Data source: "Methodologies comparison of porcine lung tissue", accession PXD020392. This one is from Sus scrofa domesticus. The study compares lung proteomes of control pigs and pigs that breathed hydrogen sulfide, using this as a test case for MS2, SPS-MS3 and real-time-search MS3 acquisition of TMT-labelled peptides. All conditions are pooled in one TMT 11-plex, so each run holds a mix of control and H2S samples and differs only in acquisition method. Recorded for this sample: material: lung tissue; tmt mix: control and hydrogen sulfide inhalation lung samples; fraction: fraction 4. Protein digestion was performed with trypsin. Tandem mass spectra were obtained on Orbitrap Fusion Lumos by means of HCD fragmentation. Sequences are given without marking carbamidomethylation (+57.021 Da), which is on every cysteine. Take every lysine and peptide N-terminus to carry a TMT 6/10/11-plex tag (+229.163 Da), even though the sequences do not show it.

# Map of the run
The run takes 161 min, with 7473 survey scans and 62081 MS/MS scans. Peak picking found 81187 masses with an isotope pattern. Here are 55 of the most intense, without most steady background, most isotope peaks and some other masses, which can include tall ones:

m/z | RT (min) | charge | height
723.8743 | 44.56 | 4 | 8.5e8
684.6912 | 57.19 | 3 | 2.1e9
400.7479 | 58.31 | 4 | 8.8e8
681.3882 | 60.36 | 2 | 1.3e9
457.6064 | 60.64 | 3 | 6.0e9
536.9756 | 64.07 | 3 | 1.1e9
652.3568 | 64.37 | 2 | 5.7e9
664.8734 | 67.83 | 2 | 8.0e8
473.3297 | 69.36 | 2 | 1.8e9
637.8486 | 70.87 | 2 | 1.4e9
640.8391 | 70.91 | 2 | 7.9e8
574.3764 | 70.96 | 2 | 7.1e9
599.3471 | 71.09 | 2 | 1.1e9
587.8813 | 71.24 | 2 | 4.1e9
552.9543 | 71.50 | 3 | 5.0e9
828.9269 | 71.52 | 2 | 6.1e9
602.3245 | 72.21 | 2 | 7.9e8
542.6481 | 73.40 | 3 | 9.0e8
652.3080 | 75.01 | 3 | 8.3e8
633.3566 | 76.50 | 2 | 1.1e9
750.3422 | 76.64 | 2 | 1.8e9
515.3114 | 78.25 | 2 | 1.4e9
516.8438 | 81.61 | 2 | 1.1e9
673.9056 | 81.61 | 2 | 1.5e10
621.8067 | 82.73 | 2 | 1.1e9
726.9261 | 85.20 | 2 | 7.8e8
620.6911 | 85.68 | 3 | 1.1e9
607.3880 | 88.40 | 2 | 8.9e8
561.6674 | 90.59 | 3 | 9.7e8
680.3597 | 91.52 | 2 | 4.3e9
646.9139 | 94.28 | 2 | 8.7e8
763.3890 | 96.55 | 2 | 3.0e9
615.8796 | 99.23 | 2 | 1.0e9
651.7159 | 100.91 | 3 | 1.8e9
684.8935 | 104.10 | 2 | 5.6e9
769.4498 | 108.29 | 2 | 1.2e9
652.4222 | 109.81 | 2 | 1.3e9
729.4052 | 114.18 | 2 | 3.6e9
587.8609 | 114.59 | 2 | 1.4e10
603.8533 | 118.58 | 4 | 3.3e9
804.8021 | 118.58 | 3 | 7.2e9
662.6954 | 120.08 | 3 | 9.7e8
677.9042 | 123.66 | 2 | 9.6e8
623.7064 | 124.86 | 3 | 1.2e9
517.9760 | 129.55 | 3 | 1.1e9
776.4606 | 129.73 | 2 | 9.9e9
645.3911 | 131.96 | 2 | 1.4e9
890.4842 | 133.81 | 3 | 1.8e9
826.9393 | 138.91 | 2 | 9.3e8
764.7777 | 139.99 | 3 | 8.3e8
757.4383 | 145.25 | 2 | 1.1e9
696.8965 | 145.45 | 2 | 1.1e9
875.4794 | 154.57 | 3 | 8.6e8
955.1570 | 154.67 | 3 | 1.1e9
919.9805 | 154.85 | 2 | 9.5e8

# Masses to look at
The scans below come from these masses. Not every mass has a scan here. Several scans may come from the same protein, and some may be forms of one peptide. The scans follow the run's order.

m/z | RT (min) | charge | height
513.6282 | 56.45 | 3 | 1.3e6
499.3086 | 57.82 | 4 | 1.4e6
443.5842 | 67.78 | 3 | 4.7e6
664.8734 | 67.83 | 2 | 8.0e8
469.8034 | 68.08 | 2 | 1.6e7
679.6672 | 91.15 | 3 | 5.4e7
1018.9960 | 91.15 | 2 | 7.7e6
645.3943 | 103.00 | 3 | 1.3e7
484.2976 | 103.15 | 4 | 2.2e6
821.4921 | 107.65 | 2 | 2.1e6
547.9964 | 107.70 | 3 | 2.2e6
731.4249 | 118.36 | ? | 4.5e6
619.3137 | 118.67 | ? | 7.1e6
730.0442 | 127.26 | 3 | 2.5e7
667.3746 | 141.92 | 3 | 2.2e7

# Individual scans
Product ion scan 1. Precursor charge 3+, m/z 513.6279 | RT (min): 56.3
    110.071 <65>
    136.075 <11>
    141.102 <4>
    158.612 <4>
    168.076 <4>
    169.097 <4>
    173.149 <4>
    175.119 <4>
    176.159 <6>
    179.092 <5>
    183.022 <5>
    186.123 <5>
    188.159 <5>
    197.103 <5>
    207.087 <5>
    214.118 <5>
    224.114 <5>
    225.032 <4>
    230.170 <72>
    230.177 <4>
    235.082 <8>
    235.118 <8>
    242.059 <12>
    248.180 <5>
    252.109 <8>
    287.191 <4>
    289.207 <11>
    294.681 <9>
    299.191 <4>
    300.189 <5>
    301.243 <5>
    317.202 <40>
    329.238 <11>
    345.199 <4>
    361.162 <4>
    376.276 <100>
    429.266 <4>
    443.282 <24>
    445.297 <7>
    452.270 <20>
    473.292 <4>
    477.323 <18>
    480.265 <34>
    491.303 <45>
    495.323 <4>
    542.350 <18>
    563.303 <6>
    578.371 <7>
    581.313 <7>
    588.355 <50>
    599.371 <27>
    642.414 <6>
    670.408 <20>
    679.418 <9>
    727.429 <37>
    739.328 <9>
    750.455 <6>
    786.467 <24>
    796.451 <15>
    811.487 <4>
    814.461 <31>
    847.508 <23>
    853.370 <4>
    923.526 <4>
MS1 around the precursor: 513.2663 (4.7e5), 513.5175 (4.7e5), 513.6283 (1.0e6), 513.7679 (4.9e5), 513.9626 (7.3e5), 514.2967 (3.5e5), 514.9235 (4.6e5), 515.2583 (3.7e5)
Assigned peaks: 376.276 y1, 491.303 y2, 588.355 y3, 294.681 y3++, 329.238 b1, 443.282 b2, 542.350 b3, 599.371 b4, 670.408 b5, 727.429 b6, 814.461 b7, 473.292 y2-H2O, 796.451 b7-H2O, 301.243 a1, 642.414 a5, 786.467 a7, 186.123 int NV-CO, 214.118 int NV, 235.118 int HP, 110.071 immonium H, 230.170 intact tag
Potential peptides:
- VNVGAGSHPN[Deamidated]K 0.99
Protein: Filamin A, alpha (FLNA, A0A0B8RSX6)

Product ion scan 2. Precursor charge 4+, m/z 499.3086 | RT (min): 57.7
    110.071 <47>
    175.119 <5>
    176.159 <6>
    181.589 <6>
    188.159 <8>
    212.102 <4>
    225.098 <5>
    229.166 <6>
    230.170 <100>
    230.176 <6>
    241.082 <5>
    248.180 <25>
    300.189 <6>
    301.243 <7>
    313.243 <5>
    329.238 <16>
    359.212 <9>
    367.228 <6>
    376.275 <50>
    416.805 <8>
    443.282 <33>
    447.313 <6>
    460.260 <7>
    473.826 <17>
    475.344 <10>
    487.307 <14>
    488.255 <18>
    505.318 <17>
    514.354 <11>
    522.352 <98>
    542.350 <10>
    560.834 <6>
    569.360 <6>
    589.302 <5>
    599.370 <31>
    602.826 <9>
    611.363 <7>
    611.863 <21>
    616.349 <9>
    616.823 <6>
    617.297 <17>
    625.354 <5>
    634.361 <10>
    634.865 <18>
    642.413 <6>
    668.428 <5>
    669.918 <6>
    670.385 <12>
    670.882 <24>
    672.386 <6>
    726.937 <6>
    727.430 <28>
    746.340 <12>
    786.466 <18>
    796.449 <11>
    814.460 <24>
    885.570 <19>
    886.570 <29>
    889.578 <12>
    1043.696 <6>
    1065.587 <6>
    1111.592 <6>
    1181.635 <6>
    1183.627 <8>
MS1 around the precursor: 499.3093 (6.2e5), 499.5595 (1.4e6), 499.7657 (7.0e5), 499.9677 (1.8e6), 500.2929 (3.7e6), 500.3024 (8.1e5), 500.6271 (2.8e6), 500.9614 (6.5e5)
Compared with scan 1, this peptide measures about 455.34 Da heavier. The peaks in common include that scan's b1, b2, b3, b4, b6, b7 and y1. Shifted by that mass, divided by the ion's charge: scan 1's y3 to 1043.696 (y5 here), y3++ to 522.352 (y5++ here).
Assigned peaks: 376.275 y1, 475.344 y2, 416.805 y3++, 473.826 y4++, 1043.696 y5, 522.352 y5++, 726.937 y10++, 329.238 b1, 443.282 b2, 542.350 b3, 599.370 b4, 727.430 b6, 814.460 b7, 796.449 b7-H2O, 301.243 a1, 514.354 a3, 786.466 a7, 212.102 int PN, 225.098 int SH, 569.360 int PNK, 668.428 int PNKV, 110.071 immonium H, 230.170 intact tag
Potential peptides:
- VNVGAGSHPNKVK 0.99
Protein: Filamin A, alpha (FLNA, A0A0B8RSX6)

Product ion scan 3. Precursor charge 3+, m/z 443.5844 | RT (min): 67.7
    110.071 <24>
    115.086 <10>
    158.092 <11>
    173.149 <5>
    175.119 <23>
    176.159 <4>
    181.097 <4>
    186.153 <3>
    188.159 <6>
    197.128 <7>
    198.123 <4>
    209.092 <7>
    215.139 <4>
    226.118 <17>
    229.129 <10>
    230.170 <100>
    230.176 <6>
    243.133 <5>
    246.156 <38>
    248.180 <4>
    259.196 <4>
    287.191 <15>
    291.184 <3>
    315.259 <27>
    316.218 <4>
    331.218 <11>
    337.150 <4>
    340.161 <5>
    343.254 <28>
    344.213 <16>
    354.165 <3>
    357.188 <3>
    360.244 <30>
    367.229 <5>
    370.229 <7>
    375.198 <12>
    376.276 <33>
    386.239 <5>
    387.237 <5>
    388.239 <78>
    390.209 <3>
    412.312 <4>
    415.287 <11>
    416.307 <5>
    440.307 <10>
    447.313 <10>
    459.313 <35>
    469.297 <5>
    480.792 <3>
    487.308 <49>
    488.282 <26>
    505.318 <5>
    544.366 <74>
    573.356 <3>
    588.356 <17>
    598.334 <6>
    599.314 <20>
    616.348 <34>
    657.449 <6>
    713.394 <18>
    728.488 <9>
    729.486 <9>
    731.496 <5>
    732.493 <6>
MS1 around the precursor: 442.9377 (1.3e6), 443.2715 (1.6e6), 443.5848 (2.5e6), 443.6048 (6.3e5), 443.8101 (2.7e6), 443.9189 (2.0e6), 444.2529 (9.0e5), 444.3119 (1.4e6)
Assigned peaks: 175.119 y1, 246.156 y2, 375.198 y3, 488.282 y4, 287.191 b1, 388.239 b2, 487.308 b3, 616.348 b4, 158.092 y1-NH3, 229.129 y2-NH3, 357.188 y3-H2O, 599.314 y5-NH3, 370.229 b2-H2O, 469.297 b3-H2O, 598.334 b4-H2O, 259.196 a1, 360.244 a2, 459.313 a3, 588.356 a4, 198.123 int PQ-CO, 215.139 int LE-CO, 226.118 int PQ, 243.133 int LE, 230.170 intact tag
Potential peptides:
- GTVEPQLEAR 0.99
Protein: Filamin A, alpha (FLNA, A0A0B8RSX6)

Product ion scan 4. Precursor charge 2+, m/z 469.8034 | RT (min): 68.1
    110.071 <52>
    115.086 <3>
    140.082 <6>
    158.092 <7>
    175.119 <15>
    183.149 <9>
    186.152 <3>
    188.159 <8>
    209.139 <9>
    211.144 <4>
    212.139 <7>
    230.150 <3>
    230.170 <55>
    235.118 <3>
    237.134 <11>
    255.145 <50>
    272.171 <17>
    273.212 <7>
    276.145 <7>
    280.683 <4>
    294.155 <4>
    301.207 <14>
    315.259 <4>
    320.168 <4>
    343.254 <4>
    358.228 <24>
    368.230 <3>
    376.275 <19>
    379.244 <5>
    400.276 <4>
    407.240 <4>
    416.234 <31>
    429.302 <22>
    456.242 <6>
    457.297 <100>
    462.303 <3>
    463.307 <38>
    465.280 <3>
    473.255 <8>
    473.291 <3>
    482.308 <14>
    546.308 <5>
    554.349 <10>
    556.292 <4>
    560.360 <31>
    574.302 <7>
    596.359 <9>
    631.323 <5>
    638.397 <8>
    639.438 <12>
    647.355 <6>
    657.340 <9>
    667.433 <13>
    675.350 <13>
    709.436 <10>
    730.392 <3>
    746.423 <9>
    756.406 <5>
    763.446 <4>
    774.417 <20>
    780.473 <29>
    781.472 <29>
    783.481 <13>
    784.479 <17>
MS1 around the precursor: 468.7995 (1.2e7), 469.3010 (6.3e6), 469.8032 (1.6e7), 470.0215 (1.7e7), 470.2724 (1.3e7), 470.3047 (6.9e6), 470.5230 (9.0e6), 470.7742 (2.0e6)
Assigned peaks: 175.119 y1, 272.171 y2, 482.308 y4, 638.397 y6, 301.207 b1, 358.228 b2, 457.297 b3, 554.349 b4, 667.433 b5, 158.092 y1-NH3, 255.145 y2-NH3, 368.230 y3-NH3, 465.280 y4-NH3, 273.212 a1, 429.302 a3, 639.438 a5, 230.170 intact tag
Potential peptides:
- AGVPIPR 0.99
Protein: Filamin A, alpha (FLNA, A0A0B8RSX6)

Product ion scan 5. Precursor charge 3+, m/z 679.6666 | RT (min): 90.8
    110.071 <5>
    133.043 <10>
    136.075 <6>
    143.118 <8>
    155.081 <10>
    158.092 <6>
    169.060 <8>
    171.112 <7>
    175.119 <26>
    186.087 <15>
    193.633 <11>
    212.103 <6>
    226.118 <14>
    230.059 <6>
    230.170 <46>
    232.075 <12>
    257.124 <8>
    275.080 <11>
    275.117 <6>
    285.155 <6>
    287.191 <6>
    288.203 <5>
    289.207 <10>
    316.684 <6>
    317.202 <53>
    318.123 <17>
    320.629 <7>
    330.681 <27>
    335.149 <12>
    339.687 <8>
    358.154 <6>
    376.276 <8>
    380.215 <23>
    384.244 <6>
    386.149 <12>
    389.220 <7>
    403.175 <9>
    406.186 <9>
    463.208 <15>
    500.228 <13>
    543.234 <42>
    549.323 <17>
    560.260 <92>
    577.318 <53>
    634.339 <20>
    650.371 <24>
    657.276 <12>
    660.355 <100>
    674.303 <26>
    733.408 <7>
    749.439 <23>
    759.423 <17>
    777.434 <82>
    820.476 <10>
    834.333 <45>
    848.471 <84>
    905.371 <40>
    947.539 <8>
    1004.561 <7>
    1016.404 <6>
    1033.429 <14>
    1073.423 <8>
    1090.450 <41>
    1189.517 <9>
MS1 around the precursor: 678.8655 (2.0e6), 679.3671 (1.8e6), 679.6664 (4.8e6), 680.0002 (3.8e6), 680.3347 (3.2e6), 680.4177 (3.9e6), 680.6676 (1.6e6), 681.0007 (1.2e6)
Assigned peaks: 175.119 y1, 335.149 y2, 406.186 y3, 463.208 y4, 560.260 y5, 674.303 y6, 834.333 y7, 905.371 y8, 1033.429 y9, 1090.450 y10, 1189.517 y11, 317.202 b1, 577.318 b3, 777.434 b5, 848.471 b6, 947.539 b7, 1004.561 b8, 158.092 y1-NH3, 318.123 y2-NH3, 543.234 y5-NH3, 657.276 y6-NH3, 1016.404 y9-NH3, 1073.423 y10-NH3, 660.355 b4-H2O, 759.423 b5-H2O, 289.207 a1, 549.323 a3, 749.439 a5, 820.476 a6, 143.118 int VA-CO, 155.081 int PG, 171.112 int VA, 186.087 int GQ, 212.103 int NP, 226.118 int PGA, 232.075 int AC, 257.124 int GQA, 275.080 int CN, 285.155 int VGQ, 386.149 int PGAC, 133.043 immonium C(cam), 136.075 immonium Y, 230.170 intact tag
Potential peptides:
- SPYTVAVGQACNPGACR 0.99
Protein: Filamin A, alpha (FLNA, A0A0B8RSX6)

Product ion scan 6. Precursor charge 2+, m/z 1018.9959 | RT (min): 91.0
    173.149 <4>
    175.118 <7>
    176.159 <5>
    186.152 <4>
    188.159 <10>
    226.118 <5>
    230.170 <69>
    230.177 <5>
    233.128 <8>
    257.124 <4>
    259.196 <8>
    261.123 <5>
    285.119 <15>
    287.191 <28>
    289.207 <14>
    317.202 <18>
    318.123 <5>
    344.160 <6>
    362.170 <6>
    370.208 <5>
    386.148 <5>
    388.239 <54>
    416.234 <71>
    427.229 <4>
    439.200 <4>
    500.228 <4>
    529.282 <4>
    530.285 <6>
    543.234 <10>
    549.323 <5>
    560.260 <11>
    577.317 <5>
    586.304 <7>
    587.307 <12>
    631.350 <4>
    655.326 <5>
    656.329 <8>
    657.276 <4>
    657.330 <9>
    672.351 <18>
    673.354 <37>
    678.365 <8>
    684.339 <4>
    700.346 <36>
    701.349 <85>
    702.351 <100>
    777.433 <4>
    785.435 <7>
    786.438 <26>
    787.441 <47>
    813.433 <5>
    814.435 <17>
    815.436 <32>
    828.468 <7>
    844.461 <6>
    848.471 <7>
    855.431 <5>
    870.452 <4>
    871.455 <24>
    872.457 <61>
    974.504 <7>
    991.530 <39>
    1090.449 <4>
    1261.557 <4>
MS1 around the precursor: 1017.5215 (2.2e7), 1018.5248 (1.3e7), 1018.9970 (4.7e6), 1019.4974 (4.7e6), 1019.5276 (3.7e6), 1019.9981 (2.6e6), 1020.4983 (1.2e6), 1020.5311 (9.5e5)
The same neutral mass as scan 5, at another charge and at about the same time. Recurring here: that scan's b1, b3, b5, b6, y1, y5 and y10.
Assigned peaks: 175.118 y1, 560.260 y5, 1090.449 y10, 317.202 b1, 577.317 b3, 678.365 b4, 777.433 b5, 848.471 b6, 318.123 y2-NH3, 543.234 y5-NH3, 657.276 y6-NH3, 289.207 a1, 549.323 a3, 230.170 intact tag
Potential peptides:
- SPYTVAVGQACNPGACR 0.90
Protein: Filamin A, alpha (FLNA, A0A0B8RSX6)

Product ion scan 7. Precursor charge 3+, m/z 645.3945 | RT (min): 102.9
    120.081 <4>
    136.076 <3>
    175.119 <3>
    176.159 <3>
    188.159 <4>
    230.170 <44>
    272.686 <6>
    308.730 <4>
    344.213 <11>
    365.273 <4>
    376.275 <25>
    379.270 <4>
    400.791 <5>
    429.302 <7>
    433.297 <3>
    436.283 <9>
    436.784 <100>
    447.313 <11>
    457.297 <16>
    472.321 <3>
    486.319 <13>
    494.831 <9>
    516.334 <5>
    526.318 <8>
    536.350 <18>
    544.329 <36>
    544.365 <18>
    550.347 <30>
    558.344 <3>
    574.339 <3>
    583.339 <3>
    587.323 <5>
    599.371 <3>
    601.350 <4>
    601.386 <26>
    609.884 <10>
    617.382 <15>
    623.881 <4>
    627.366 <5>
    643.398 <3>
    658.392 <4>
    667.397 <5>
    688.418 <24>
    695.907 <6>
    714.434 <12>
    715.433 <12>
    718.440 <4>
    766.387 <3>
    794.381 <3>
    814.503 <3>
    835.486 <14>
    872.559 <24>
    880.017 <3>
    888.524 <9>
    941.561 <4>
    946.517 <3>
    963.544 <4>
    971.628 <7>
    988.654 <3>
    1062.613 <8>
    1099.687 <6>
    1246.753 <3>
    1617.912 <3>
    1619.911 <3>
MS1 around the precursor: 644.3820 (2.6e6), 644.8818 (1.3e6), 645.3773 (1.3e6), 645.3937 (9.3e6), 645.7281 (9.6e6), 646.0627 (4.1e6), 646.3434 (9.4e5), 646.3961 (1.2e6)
Assigned peaks: 376.275 y1, 447.313 y2, 544.365 y3, 272.686 y3++, 601.386 y4, 688.418 y5, 835.486 y6, 963.544 y7, 1062.613 y8, 379.270 b3++, 872.559 b4, 436.784 b4++, 971.628 b5, 486.319 b5++, 1099.687 b6, 550.347 b6++, 1246.753 b7, 623.881 b7++, 667.397 b8++, 695.907 b9++, 429.302 y2-H2O, 946.517 y7-NH3, 658.392 b8-H2O++, 120.081 immonium F, 230.170 intact tag
Potential peptides:
- GKLDVQFSGPAK 0.99
Protein: Filamin A, alpha (FLNA, A0A0B8RSX6)

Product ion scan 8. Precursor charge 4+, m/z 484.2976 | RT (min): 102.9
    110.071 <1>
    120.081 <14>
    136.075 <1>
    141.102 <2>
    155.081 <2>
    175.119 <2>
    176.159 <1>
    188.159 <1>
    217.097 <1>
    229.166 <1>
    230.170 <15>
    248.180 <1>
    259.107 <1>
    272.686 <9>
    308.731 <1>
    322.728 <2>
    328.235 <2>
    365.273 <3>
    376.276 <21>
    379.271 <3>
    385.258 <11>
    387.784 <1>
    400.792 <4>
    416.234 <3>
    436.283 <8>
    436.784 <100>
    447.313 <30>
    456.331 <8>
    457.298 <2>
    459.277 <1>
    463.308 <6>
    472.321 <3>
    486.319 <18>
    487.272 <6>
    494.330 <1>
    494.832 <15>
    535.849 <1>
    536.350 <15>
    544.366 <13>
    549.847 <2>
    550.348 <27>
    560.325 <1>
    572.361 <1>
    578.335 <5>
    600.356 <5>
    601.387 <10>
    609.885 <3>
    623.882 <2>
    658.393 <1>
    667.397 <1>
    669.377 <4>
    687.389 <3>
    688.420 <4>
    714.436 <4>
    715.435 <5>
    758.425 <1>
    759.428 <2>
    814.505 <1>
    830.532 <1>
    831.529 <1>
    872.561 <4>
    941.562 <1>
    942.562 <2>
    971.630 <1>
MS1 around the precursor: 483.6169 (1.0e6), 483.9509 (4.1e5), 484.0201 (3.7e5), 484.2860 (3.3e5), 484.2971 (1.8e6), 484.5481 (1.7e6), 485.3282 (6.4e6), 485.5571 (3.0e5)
The same neutral mass as scan 7, in a different charge state and at about the same time. The peaks in common include scan 7's b7++, b8++, y1, y2, y3, y3++, y4 and y5.
Assigned peaks: 376.276 y1, 447.313 y2, 544.366 y3, 272.686 y3++, 601.387 y4, 688.420 y5, 322.728 b2++, 379.271 b3++, 872.561 b4, 436.784 b4++, 971.630 b5, 486.319 b5++, 550.348 b6++, 623.882 b7++, 667.397 b8++, 658.393 b8-H2O++, 687.389 b9-NH3++, 155.081 int GP, 120.081 immonium F, 230.170 intact tag
Potential peptides:
- GKLDVQFSGPAK 0.99
Protein: Filamin A, alpha (FLNA, A0A0B8RSX6)

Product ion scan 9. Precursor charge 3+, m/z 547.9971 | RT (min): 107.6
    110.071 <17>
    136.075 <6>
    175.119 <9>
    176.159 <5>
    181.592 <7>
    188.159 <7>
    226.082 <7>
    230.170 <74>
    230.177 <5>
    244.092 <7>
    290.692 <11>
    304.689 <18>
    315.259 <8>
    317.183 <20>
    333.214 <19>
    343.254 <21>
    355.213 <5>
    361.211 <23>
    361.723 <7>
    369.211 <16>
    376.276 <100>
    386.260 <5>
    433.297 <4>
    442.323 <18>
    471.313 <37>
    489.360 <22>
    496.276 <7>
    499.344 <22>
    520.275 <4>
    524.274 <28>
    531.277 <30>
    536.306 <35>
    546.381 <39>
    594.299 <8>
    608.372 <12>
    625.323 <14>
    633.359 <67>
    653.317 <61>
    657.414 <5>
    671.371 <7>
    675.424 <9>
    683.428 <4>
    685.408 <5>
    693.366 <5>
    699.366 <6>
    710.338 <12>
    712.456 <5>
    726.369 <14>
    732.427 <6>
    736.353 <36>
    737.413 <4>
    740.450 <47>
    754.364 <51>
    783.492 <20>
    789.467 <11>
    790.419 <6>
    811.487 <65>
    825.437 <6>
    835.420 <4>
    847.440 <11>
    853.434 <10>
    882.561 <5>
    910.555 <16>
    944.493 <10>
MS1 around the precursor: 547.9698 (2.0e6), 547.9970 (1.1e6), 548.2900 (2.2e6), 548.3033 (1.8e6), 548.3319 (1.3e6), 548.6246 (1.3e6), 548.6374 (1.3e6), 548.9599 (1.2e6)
Assigned peaks: 376.276 y1, 536.306 y2, 633.359 y3, 317.183 y3++, 732.427 y4, 343.254 b1, 442.323 b2, 499.344 b3, 683.428 b5, 740.450 b6, 811.487 b7, 910.555 b8, 315.259 a1, 712.456 a6, 783.492 a7, 882.561 a8, 230.170 intact tag
Potential peptides:
- IVGPSGAVVPCK 0.99
Protein: Filamin A, alpha (FLNA, A0A0B8RSX6)
Probable second peptide in the scan: MYETVNEGLK (3+, m/z 547.97): 489.360 y2, 524.274 b2, 546.381 y3, 653.317 b3, 675.424 y4, 754.364 b4, 789.467 y5, 853.434 b5

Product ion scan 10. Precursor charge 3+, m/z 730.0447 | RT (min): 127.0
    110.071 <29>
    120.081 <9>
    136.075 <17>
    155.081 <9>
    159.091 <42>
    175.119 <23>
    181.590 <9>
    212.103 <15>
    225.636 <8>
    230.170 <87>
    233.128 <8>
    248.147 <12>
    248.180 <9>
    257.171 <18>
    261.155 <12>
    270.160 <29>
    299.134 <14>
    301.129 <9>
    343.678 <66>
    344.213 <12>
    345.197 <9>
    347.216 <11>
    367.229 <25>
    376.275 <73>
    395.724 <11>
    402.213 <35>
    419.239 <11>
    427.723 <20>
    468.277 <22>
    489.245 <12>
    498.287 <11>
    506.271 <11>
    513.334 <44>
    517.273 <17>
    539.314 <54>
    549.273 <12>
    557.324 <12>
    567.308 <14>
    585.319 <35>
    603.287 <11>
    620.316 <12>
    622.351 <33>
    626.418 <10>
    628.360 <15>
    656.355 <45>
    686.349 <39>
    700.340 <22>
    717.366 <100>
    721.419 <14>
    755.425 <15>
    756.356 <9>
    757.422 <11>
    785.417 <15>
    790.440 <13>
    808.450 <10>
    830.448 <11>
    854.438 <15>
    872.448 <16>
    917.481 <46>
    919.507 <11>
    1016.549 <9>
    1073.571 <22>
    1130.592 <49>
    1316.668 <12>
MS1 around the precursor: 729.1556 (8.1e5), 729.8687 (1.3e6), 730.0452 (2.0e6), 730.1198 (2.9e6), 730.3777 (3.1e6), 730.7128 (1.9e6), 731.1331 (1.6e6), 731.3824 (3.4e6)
Assigned peaks: 175.119 y1, 419.239 y3, 506.271 y4, 620.316 y5, 717.366 y6, 830.448 y7, 917.481 y8, 1016.549 y9, 1073.571 y10, 1130.592 y11, 1316.668 y12, 367.229 b1, 468.277 b2, 539.314 b3, 270.160 b3++, 686.349 b4, 343.678 b4++, 785.417 b5, 872.448 b6, 402.213 y3-NH3, 489.245 y4-NH3, 603.287 y5-NH3, 700.340 y6-NH3, 225.636 b2-H2O++, 261.155 b3-H2O++, 622.351 b4-CH4SO, 721.419 b5-CH4SO, 808.450 b6-CH4SO, 854.438 b6-H2O, 427.723 b6-H2O++, 549.273 b8-H2O++, 757.422 a5, 212.103 int PN, 299.134 int PNS, 301.129 int WGG, 110.071 immonium H, 120.081 immonium F, 159.091 immonium W, 230.170 intact tag
Potential peptides:
- HTAM[Oxidation]VSWGGVSIPNSPFR 0.99
Protein: Filamin A, alpha (FLNA, A0A0B8RSX6)

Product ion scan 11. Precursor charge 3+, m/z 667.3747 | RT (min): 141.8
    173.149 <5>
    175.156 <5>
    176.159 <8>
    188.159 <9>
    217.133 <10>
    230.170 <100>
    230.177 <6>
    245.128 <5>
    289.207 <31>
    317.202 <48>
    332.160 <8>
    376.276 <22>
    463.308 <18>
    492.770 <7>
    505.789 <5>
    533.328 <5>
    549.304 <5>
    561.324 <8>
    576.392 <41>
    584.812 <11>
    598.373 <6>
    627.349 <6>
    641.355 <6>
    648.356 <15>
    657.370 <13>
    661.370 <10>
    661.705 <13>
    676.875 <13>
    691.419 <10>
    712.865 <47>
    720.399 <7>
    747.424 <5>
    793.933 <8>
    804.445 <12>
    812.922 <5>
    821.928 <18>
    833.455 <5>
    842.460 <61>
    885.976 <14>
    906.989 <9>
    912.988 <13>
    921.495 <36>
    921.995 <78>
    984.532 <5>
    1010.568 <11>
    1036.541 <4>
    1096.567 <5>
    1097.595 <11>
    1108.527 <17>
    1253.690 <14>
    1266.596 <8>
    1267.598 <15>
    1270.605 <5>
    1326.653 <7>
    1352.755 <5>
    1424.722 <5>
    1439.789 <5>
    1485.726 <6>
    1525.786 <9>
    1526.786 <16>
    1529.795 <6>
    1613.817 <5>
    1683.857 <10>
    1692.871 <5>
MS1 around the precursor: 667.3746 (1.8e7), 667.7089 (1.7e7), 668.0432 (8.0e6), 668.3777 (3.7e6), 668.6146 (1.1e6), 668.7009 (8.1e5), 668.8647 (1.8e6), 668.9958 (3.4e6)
Assigned peaks: 376.276 y1, 463.308 y2, 576.392 y3, 1010.568 y7, 505.789 y7++, 1097.595 y8, 549.304 y8++, 1253.690 y10, 627.349 y10++, 1352.755 y11, 1439.789 y12, 720.399 y12++, 793.933 y13++, 842.460 y14++, 317.202 b1, 561.324 b3, 648.356 b4, 747.424 b5, 804.445 b6, 1424.722 b12, 833.455 y14-H2O++, 289.207 a1, 533.328 a3, 661.370 prec-H2O+++, 661.705 prec-NH3+++, 217.133 int PF-CO, 245.128 int PF, 332.160 int PFS, 230.170 intact tag
Potential peptides:
- SPFSVGVSPSLDLSK and a sodium ion in place of a proton (+21.982 Da), position not fixed by the fragments 0.90
Protein: Filamin A, alpha (FLNA, A0A0B8RSX6)

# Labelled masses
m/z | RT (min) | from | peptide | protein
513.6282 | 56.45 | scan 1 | VNVGAGSHPN[Deamidated]K | FLNA
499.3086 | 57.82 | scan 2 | VNVGAGSHPNKVK | FLNA
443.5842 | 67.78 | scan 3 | GTVEPQLEAR | FLNA
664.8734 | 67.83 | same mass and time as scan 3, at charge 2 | GTVEPQLEAR | FLNA
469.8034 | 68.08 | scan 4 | AGVPIPR | FLNA
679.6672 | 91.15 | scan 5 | SPYTVAVGQACNPGACR | FLNA
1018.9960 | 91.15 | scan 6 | SPYTVAVGQACNPGACR | FLNA
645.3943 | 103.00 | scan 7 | GKLDVQFSGPAK | FLNA
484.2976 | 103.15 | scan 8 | GKLDVQFSGPAK | FLNA
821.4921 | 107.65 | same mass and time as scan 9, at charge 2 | IVGPSGAVVPCK | FLNA
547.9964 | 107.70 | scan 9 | IVGPSGAVVPCK | FLNA
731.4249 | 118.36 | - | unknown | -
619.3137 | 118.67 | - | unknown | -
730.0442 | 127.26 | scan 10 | HTAM[Oxidation]VSWGGVSIPNSPFR | FLNA
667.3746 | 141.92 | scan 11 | SPFSVGVSPSLDLSK plus a sodium ion in place of a proton (+21.982 Da), site not determined | FLNA

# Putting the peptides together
- Scans 1, 2, 3, 4, 5, 6, 7, 8, 9, 10 and 11: 9 peptides of Filamin A, alpha (FLNA, A0A0B8RSX6). These scans cover residues 428-437, 461-484, 743-773, 905-916, 959-973 and 1008-1019 of its 2639 residues.